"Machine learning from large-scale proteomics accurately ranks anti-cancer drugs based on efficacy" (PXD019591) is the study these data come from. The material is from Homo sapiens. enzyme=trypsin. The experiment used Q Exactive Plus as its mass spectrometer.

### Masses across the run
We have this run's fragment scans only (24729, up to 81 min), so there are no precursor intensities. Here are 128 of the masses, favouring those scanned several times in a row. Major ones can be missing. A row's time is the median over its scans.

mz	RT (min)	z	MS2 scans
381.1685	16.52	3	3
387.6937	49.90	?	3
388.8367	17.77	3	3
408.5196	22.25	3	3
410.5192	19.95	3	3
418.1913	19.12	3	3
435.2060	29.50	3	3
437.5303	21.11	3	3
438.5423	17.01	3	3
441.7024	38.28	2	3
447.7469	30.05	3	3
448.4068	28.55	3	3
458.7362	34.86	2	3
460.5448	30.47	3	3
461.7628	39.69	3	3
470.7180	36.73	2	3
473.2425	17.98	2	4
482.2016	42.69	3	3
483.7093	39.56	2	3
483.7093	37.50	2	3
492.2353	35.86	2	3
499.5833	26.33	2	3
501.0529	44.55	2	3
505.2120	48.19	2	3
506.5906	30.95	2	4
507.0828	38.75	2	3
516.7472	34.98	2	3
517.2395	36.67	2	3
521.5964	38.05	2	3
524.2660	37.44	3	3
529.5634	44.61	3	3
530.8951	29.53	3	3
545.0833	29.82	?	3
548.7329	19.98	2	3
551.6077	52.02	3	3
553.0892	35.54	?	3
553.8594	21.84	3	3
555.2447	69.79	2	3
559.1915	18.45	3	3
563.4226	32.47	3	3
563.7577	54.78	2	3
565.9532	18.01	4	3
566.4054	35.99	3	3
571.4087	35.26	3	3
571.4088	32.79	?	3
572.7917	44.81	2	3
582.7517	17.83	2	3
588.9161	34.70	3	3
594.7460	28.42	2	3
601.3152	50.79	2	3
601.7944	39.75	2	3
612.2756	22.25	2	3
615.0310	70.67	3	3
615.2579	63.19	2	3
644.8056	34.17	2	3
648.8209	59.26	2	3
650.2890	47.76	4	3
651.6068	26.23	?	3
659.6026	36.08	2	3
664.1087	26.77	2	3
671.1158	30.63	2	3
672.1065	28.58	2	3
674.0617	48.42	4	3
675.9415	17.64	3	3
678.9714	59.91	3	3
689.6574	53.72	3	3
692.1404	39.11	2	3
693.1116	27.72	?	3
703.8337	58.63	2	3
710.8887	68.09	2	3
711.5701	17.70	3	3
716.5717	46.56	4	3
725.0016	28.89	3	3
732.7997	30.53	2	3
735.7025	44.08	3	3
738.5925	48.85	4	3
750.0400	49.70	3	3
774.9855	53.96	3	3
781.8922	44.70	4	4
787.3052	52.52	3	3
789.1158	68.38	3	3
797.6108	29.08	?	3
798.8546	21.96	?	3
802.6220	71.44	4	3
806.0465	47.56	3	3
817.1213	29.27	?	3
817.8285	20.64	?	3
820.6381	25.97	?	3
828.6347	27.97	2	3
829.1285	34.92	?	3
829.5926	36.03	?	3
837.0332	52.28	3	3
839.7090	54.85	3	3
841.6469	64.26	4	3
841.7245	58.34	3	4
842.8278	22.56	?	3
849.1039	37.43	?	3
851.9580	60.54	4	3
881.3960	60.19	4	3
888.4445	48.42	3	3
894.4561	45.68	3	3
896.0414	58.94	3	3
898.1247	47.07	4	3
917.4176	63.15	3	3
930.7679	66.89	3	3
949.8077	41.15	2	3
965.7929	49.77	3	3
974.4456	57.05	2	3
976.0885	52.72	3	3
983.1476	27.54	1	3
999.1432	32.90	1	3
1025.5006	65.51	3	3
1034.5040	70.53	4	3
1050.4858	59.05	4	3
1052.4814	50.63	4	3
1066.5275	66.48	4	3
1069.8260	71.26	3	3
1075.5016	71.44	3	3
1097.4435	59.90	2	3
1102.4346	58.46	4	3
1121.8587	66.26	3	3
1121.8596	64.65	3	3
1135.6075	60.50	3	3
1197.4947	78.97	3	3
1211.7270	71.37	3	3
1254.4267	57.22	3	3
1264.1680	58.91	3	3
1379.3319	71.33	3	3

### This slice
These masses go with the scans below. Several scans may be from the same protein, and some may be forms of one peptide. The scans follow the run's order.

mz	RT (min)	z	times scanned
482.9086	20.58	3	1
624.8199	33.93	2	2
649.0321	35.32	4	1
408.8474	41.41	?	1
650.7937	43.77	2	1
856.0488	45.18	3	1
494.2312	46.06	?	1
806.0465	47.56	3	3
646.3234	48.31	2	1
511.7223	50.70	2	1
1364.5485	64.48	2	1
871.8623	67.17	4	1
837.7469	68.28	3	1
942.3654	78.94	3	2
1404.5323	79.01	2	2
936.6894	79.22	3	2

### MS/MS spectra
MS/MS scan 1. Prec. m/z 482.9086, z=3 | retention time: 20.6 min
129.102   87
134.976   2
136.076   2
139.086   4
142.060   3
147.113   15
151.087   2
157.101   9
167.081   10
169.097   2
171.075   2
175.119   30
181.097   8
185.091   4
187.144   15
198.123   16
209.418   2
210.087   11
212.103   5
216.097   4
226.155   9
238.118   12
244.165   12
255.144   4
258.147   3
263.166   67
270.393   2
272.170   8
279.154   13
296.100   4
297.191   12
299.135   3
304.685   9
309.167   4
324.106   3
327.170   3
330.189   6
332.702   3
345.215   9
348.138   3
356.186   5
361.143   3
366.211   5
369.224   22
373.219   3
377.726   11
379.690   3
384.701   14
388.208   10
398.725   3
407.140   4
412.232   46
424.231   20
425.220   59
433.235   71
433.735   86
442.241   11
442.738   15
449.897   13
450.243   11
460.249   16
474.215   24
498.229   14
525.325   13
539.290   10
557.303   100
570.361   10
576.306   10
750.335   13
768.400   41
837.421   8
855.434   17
Top hit: KS[Phospho]PAKSPNPSTPR (prob. 0.99)
Ions assigned:
557.30 → y5
768.40 → y7
175.12 → y1
855.43 → y8
198.12 → b2-98
460.25 → y4
384.70 → y7(2+)
279.15 → y5(2+)
297.19 → internal PAK
442.24 → y4-18
450.24 → prec-98(3+)
539.29 → y5-18
576.31 → y11(2+)
837.42 → y8-18
272.17 → y2
366.21 → b4-98
296.10 → b2
255.14 → y2-17
373.22 → y3
299.14 → internal SPN
327.17 → y6-18(2+)

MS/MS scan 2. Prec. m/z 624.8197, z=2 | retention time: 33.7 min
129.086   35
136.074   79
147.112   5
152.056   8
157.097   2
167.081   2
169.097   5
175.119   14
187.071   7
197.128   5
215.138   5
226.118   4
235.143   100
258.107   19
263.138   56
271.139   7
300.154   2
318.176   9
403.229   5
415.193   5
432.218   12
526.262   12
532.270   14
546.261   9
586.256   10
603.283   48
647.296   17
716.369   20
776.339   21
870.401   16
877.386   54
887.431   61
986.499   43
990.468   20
Top hit: VYVGNLGNNGNK (prob. 0.99)
Ions assigned:
235.14 → a2
136.07 → Imm-Y
887.43 → y9
263.14 → b2
603.28 → y6
986.50 → y10
716.37 → y7
870.40 → y9-17
432.22 → y4
586.26 → y6-17
546.26 → y5
318.18 → y3
271.14 → internal VGN
415.19 → y4-17
147.11 → y1
157.10 → internal VG

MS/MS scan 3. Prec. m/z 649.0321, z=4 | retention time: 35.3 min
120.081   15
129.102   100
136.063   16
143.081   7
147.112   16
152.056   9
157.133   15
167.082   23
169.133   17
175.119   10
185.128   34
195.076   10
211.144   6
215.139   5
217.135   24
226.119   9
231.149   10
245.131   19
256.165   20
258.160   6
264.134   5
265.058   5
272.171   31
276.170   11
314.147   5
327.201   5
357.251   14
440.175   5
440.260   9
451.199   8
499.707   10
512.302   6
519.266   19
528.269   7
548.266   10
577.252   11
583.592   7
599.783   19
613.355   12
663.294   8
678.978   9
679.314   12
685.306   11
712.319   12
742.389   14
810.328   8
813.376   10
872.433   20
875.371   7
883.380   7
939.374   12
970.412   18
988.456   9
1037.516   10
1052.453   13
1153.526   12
Top hit: KFPSPPHSSNGHS[Phospho]PQDTSTS[Phospho]PIK (prob. 0.30); alternatively KFPS[Phospho]PPHSSNGHSPQDTSTS[Phospho]PIK (prob. 0.15); alternatively KFPSPPHSSNGHS[Phospho]PQDTS[Phospho]TSPIK (prob. 0.10); alternatively KFPSPPHS[Phospho]SNGHSPQDTSTS[Phospho]PIK (prob. 0.05)
The site of the modification is ambiguous.
Ions assigned, assuming the first:
129.10 → y1-18
147.11 → y1
120.08 → Imm-F
357.25 → y3
712.32 → y6
1153.53 → y10
577.25 → y10(2+)
276.17 → b2
813.38 → y7
528.27 → y10-98(2+)
258.16 → b2-18

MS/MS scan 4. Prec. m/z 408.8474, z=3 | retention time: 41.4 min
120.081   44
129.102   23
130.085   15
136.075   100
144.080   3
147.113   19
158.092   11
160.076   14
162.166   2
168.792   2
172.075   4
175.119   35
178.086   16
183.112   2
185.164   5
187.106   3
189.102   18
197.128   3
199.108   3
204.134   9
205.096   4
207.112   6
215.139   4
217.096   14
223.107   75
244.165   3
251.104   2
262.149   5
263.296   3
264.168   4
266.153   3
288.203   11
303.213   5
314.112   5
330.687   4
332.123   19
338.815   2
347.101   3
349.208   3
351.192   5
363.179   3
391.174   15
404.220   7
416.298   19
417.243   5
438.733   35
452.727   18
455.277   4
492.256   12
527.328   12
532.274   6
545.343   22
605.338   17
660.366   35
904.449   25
Top hit: SYS[Phospho]FDEIRK (prob. 0.98)
Ions assigned:
136.08 → Imm-Y
223.11 → a2
120.08 → Imm-F
660.37 → y5
438.73 → y7-98(2+)
129.10 → y1-18
545.34 → y4
416.30 → y3
147.11 → y1
130.09 → y1-17
527.33 → y4-18
404.22 → y6(2+)
303.21 → y2
264.17 → y4-18(2+)
330.69 → y5(2+)
251.10 → b2

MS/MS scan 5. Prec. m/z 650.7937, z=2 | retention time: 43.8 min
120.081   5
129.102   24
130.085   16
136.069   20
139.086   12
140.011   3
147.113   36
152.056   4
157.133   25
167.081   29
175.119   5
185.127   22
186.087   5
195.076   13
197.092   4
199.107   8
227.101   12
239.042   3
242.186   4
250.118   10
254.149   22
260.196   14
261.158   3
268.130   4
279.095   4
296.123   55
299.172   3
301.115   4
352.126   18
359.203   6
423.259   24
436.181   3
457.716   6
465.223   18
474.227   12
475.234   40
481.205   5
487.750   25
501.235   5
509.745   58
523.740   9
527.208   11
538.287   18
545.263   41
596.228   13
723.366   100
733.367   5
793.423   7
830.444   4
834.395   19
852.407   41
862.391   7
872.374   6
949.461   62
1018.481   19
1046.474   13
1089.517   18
Top hit: IAS[Phospho]PEGQDYLK (prob. 0.99)
Ions assigned:
723.37 → y6
949.46 → y8
509.75 → y9-98(2+)
852.41 → y7
545.26 → y10-98(2+)
475.23 → y8(2+)
147.11 → y1
157.13 → a2
129.10 → y1-18
423.26 → y3
254.15 → b3-98
185.13 → b2
1018.48 → y9-98
834.40 → y7-18
352.13 → b3
1089.52 → y10-98
538.29 → y4
130.09 → y1-17
260.20 → y2
227.10 → internal PE
527.21 → internal PEGQD
199.11 → internal PE-28
186.09 → internal GQ
301.12 → internal GQD
279.10 → internal DY
242.19 → y2-18
239.04 → internal AS[Phospho]

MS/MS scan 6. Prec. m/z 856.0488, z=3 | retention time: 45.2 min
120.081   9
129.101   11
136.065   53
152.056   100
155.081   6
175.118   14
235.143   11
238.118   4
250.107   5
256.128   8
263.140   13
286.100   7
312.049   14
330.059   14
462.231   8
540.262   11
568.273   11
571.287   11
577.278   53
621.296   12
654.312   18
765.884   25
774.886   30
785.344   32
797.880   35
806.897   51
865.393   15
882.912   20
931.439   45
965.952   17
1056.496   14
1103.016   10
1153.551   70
Top hit: IPYQS[Phospho]PVSSSESAPGTIMNGHGGGR (prob. 0.55); alternatively IPYQSPVSSS[Phospho]ESAPGTIMNGHGGGR (prob. 0.10); alternatively IPYQSPVS[Phospho]SSESAPGTIMNGHGGGR (prob. 0.10); alternatively IPYQSPVSSSES[Phospho]APGTIMNGHGGGR (prob. 0.10)
The site of the modification is ambiguous.
Ions assigned, assuming the first:
1153.55 → y12
577.28 → y12(2+)
785.34 → y8
175.12 → y1
1056.50 → y11
568.27 → y12-18(2+)
540.26 → y6
571.29 → b5-98
256.13 → internal SAP
238.12 → internal SAP-18

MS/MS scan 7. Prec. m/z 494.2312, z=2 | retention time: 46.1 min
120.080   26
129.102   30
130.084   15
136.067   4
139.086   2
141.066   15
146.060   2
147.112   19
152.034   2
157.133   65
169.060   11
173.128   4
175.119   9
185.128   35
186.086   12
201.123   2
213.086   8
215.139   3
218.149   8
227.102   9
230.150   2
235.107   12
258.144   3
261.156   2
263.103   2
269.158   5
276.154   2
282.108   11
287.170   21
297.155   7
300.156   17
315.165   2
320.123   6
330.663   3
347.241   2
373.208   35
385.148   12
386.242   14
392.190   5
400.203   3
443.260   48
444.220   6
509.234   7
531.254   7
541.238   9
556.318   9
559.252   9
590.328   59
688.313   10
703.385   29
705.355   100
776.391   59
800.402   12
Top hit: LADFGVS[Phospho]AK (prob. 0.99)
Ions assigned:
705.36 → y7-98
157.13 → a2
590.33 → y6-98
776.39 → y8-98
443.26 → y5-98
185.13 → b2
129.10 → y1-18
120.08 → Imm-F
287.17 → y3-98
147.11 → y1
300.16 → b3
130.08 → y1-17
386.24 → y4-98
385.15 → y3
235.11 → internal DF-28
688.31 → y6
541.24 → y5
218.15 → y2
320.12 → internal DFG
263.10 → internal DF
201.12 → y2-17

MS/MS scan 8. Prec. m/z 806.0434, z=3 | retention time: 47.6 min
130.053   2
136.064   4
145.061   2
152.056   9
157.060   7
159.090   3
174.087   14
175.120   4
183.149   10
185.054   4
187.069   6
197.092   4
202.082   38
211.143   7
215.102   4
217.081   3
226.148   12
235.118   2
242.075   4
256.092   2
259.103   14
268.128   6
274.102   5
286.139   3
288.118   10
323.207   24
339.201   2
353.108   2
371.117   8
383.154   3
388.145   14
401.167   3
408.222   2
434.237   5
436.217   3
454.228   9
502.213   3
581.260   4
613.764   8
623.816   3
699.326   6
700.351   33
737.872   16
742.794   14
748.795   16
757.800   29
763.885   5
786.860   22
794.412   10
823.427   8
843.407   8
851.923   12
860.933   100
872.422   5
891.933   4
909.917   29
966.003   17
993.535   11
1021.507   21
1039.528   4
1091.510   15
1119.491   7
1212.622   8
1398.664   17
Top hit: NSGEPLPPKPGPGS[Phospho]PSHPGALDLD (prob. 0.85)
Ions assigned:
860.93 → y18-98(2+)
202.08 → b2
700.35 → y7
909.92 → y18(2+)
323.21 → internal PPK
966.00 → y20-98(2+)
1398.66 → y15-98
259.10 → b3
388.15 → b4
174.09 → a2
183.15 → internal PL-28
454.23 → internal PGALD
371.12 → b4-17
211.14 → internal PL
187.07 → internal GE
274.10 → internal SGE
763.89 → y16-98(2+)
242.08 → b3-17
581.26 → b6-17
185.05 → b2-17
145.06 → internal SG
339.20 → internal PGAL
235.12 → internal HP
256.09 → internal SGE-18

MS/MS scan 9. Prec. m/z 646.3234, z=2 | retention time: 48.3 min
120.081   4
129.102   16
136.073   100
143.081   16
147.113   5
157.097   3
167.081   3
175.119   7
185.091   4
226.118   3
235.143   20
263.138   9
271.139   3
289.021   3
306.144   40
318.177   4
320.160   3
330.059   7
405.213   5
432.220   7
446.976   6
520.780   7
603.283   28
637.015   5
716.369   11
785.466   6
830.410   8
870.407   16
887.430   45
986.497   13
Compared with scan 2, this peptide measures about 43.01 Da heavier. Recurring here: that scan's y1, y3, y4, y6, y7, y9 and y10. Shifted by that mass: scan 2's b2 to 306.14.
Top hit: [Carbamyl]-VYVGNLGNNGNK (prob. 0.85)
Ions assigned:
136.07 → Imm-Y
887.43 → y9
306.14 → b2
603.28 → y6
235.14 → internal YV-28
870.41 → y9-17
129.10 → y1-18
143.08 → b1
986.50 → y10
716.37 → y7
263.14 → internal YV
830.41 → y8
432.22 → y4
405.21 → b3
147.11 → y1
318.18 → y3
271.14 → internal VGN
157.10 → internal VG
320.16 → internal YVG

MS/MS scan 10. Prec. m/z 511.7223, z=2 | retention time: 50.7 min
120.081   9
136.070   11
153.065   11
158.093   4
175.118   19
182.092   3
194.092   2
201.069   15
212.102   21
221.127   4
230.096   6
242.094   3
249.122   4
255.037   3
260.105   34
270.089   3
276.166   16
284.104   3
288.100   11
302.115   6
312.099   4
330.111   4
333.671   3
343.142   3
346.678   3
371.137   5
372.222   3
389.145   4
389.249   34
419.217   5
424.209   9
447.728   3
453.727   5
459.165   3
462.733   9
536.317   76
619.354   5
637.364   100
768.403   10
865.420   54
Top hit: SS[Phospho]MTFLTR (prob. 0.90); alternatively S[Phospho]SMTFLTR (prob. 0.10)
The site of the modification is ambiguous.
Ions assigned, assuming the first:
637.36 → y5
536.32 → y4
389.25 → y3
175.12 → y1
276.17 → y2
288.10 → b3-98
768.40 → y6
462.73 → prec-98(2+)
120.08 → Imm-F
619.35 → y5-18
419.22 → y7-98(2+)
389.15 → b4-98
221.13 → internal TF-28
249.12 → internal TF
158.09 → y1-17
372.22 → y3-17
255.04 → b2

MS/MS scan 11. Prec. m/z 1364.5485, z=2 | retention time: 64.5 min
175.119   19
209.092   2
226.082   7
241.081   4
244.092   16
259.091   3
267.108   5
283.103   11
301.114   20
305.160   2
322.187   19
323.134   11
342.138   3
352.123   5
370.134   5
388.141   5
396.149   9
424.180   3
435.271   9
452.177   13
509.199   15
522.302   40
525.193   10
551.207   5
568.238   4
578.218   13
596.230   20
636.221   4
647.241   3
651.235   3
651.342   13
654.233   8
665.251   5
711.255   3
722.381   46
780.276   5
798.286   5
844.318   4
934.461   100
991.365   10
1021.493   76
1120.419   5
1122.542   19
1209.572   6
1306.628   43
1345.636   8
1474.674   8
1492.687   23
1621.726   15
Top hit: [Gln->pyro-Glu]-QPNEGSS[Phospho]SQEEEGPSTSPDAESLFR (prob. 0.50); alternatively [Gln->pyro-Glu]-QPNEGSSS[Phospho]QEEEGPSTSPDAESLFR (prob. 0.35); alternatively [Gln->pyro-Glu]-QPNEGS[Phospho]SSQEEEGPSTSPDAESLFR (prob. 0.10)
The site of the modification is ambiguous.
Ions assigned, assuming the first:
934.46 → y8
1021.49 → y9
722.38 → y6
1306.63 → y12
522.30 → y4
1492.69 → y14
596.23 → b6
301.11 → internal NEG
1122.54 → y10
175.12 → y1
322.19 → y2
244.09 → internal NE
509.20 → b5
1621.73 → y15
578.22 → b6-18
651.34 → y5
452.18 → b4
323.13 → b3
283.10 → internal NEG-18
435.27 → y3
1474.67 → y14-18
1345.64 → y13-18
226.08 → internal NE-18
1209.57 → y11
665.25 → b7-98
241.08 → internal EE-18
568.24 → a6
424.18 → a4
259.09 → internal EE
305.16 → y2-17
209.09 → b2

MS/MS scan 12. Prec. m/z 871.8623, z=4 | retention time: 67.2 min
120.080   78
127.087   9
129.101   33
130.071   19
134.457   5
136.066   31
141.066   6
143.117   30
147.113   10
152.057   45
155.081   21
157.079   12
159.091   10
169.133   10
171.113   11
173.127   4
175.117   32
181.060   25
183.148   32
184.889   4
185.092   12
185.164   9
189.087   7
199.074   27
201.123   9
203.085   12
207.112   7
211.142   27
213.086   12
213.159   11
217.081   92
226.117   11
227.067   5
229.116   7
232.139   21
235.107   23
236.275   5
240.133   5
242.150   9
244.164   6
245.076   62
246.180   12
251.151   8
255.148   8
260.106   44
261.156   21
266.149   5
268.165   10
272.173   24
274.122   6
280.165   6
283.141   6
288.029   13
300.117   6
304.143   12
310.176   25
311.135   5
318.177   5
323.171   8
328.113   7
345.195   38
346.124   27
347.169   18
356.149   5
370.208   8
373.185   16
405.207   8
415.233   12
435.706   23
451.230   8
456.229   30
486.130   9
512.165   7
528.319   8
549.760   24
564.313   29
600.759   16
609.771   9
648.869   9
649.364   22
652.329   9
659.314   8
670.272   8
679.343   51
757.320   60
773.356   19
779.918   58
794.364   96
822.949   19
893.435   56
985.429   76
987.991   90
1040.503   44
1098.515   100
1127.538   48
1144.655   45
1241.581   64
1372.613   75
Top hit: DETDS[Phospho]PTVHLGLDSDS[Phospho]ESELVIDLGEDHSGR (prob. 0.25); alternatively DETDS[Phospho]PTVHLGLDSDSES[Phospho]ELVIDLGEDHSGR (prob. 0.20); alternatively DETDS[Phospho]PTVHLGLDS[Phospho]DSESELVIDLGEDHSGR (prob. 0.20)
The site of the modification is ambiguous.
Ions assigned, assuming the first:
1098.52 → y10
217.08 → a2
985.43 → y9
245.08 → b2
757.32 → y7
175.12 → y1
456.23 → y4
346.12 → b3
549.76 → y10(2+)
435.71 → y8(2+)
232.14 → y2
328.11 → b3-18
227.07 → b2-18

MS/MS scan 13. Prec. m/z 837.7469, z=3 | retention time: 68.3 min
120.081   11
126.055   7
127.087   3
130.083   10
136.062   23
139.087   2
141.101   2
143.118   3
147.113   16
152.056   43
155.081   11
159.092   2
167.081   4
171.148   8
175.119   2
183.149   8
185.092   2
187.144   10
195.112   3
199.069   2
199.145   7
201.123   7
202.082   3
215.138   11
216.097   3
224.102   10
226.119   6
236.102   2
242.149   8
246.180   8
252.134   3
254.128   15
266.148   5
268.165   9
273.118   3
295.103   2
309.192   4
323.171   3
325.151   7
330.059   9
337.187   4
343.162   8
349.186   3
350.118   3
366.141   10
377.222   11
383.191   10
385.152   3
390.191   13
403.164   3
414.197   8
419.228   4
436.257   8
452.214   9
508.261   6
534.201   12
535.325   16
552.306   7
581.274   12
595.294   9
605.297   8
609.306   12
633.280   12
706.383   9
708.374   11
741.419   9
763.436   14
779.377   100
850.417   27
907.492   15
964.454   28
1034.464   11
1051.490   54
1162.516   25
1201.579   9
Top hit: VVS[Phospho]PGIDLSGLTLQSNAPSSMMVK (prob. 0.99)
Ions assigned:
779.38 → y7
1051.49 → y10
964.45 → y9
850.42 → y8
1162.52 → y11-17
535.33 → b6-98
147.11 → y1
907.49 → b10-98
763.44 → b8-98
390.19 → y7(2+)
581.27 → y11-18(2+)
534.20 → internal PSSMM
377.22 → y3
215.14 → internal LT
155.08 → internal PG
1034.46 → y10-17
187.14 → internal LT-28
383.19 → internal PGID
366.14 → b3
595.29 → y5
268.17 → b3-98
1201.58 → b12-18
246.18 → y2
171.15 → a2
343.16 → internal APSS
242.15 → internal LQ
199.15 → b2
201.12 → internal LS
508.26 → y4
167.08 → internal PS-18
202.08 → internal SN
350.12 → internal SMM
216.10 → internal QS
403.16 → internal PSSM
127.09 → internal PG-28
273.12 → internal SNA
185.09 → internal PS

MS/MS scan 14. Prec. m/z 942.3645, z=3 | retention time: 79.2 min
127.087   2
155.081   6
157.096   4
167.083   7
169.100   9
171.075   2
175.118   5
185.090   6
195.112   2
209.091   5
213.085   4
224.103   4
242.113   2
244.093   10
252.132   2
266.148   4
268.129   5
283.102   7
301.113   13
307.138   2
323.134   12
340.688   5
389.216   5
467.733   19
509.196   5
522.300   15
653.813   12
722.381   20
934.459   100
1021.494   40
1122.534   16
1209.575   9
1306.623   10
Top hit: QPNEGSS[Phospho]S[Phospho]QEEEGPSTSPDAESLFR (prob. 0.30); alternatively QPNEGS[Phospho]SS[Phospho]QEEEGPSTSPDAESLFR (prob. 0.30); alternatively QPNEGS[Phospho]S[Phospho]SQEEEGPSTSPDAESLFR (prob. 0.30)
The site of the modification is ambiguous.
Ions assigned, assuming the first:
934.46 → y8
1021.49 → y9
722.38 → y6
467.73 → y8(2+)
1122.53 → y10
522.30 → y4
301.11 → internal NEG
323.13 → b3-17
653.81 → y12(2+)
244.09 → internal NE
1306.62 → y12
1209.58 → y11
283.10 → internal NEG-18
167.08 → internal PS-18
155.08 → internal GP
185.09 → internal PS
175.12 → y1
509.20 → b5-17
209.09 → b2-17
213.09 → internal PD
157.10 → internal PS-28
224.10 → internal GPS-18
242.11 → internal GPS
127.09 → internal GP-28

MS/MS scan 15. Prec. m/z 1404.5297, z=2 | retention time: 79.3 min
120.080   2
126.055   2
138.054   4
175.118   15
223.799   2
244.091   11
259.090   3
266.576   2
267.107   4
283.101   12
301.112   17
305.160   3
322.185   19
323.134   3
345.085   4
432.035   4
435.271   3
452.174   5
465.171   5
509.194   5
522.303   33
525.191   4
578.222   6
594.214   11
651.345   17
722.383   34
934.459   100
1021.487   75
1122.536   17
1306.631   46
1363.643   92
Top hit: [Gln->pyro-Glu]-QPNEGS[Phospho]SS[Phospho]QEEEGPSTSPDAESLFR (prob. 0.45); alternatively [Gln->pyro-Glu]-QPNEGS[Phospho]S[Phospho]SQEEEGPSTSPDAESLFR (prob. 0.40); alternatively [Gln->pyro-Glu]-QPNEGSS[Phospho]S[Phospho]QEEEGPSTSPDAESLFR (prob. 0.15)
The site of the modification is ambiguous.
Ions assigned, assuming the first:
934.46 → y8
1363.64 → y13
1021.49 → y9
1306.63 → y12
722.38 → y6
522.30 → y4
322.19 → y2
1122.54 → y10
651.35 → y5
301.11 → internal NEG
175.12 → y1
283.10 → internal NEG-18
244.09 → internal NE
578.22 → b6-98
509.19 → b5
452.17 → b4
323.13 → b3
435.27 → y3
259.09 → internal EE
305.16 → y2-17
120.08 → Imm-F

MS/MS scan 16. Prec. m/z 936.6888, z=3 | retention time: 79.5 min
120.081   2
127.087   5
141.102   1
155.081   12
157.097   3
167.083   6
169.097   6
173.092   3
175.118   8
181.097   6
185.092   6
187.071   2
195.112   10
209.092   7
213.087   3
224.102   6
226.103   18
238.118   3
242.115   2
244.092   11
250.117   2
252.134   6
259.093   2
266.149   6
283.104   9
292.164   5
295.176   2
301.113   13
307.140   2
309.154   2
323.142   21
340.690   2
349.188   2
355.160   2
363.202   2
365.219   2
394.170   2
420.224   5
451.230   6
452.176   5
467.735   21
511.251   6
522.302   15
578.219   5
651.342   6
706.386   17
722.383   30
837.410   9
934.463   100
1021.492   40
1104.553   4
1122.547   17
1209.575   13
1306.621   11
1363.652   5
Top hit: [Gln->pyro-Glu]-QPNEGS[Phospho]SS[Phospho]QEEEGPSTSPDAESLFR (prob. 0.45); alternatively [Gln->pyro-Glu]-QPNEGS[Phospho]S[Phospho]SQEEEGPSTSPDAESLFR (prob. 0.40); alternatively [Gln->pyro-Glu]-QPNEGSS[Phospho]S[Phospho]QEEEGPSTSPDAESLFR (prob. 0.15)
The site of the modification is ambiguous.
Ions assigned, assuming the first:
934.46 → y8
1021.49 → y9
722.38 → y6
467.74 → y8(2+)
1122.55 → y10
522.30 → y4
301.11 → internal NEG
1209.58 → y11
155.08 → internal GP
244.09 → internal NE
1306.62 → y12
283.10 → internal NEG-18
837.41 → y7
175.12 → y1
209.09 → b2
181.10 → a2
651.34 → y5
167.08 → internal PS-18
511.25 → y9(2+)
185.09 → internal PS
224.10 → internal GPS-18
452.18 → b4
1363.65 → y13
578.22 → b6-98
127.09 → internal GP-28
157.10 → internal PS-28
213.09 → internal PD
242.12 → internal GPS
187.07 → internal EG
259.09 → internal EE
120.08 → Imm-F

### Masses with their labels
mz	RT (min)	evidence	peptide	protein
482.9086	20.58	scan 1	KS[Phospho]PAKSPNPSTPR	RSL1D1
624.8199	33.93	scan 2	VYVGNLGNNGNK	SRSF3
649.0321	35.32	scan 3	KFPSPPHSSNGHS[Phospho]PQDTSTS[Phospho]PIK (only a guess)	ZMYND8, if the peptide is right
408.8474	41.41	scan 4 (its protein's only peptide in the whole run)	SYS[Phospho]FDEIRK	NAMPT (rests on one peptide)
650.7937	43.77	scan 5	IAS[Phospho]PEGQDYLK	RTCB
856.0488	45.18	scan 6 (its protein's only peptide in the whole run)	IPYQS[Phospho]PVSSSESAPGTIMNGHGGGR (uncertain)	UBAP2, if the peptide is right (rests on one peptide)
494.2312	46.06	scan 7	LADFGVS[Phospho]AK	STK10 (or a close relative)
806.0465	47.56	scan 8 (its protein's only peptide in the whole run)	NSGEPLPPKPGPGS[Phospho]PSHPGALDLD	SH3PXD2B (rests on one peptide)
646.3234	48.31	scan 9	[Carbamyl]-VYVGNLGNNGNK	SRSF3
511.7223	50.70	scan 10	SS[Phospho]MTFLTR (site uncertain)	RTCB
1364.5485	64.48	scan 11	[Gln->pyro-Glu]-QPNEGSS[Phospho]SQEEEGPSTSPDAESLFR (site uncertain)	MAGEA4
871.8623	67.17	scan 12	DETDS[Phospho]PTVHLGLDSDS[Phospho]ESELVIDLGEDHSGR (only a guess)	ZMYND8, if the peptide is right
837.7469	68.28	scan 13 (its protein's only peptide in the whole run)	VVS[Phospho]PGIDLSGLTLQSNAPSSMMVK	SMAD4 (rests on one peptide)
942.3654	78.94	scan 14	QPNEGSS[Phospho]S[Phospho]QEEEGPSTSPDAESLFR (site uncertain)	MAGEA4
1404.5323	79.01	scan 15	[Gln->pyro-Glu]-QPNEGS[Phospho]SS[Phospho]QEEEGPSTSPDAESLFR (site uncertain)	MAGEA4
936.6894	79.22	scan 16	[Gln->pyro-Glu]-QPNEGS[Phospho]SS[Phospho]QEEEGPSTSPDAESLFR (site uncertain)	MAGEA4

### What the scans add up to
- Scans 5 and 10: 2 peptides of RNA-splicing ligase RtcB homolog (RTCB, Q9Y3I0). These scans cover residues 298-308 and 322-329 of its 505 residues.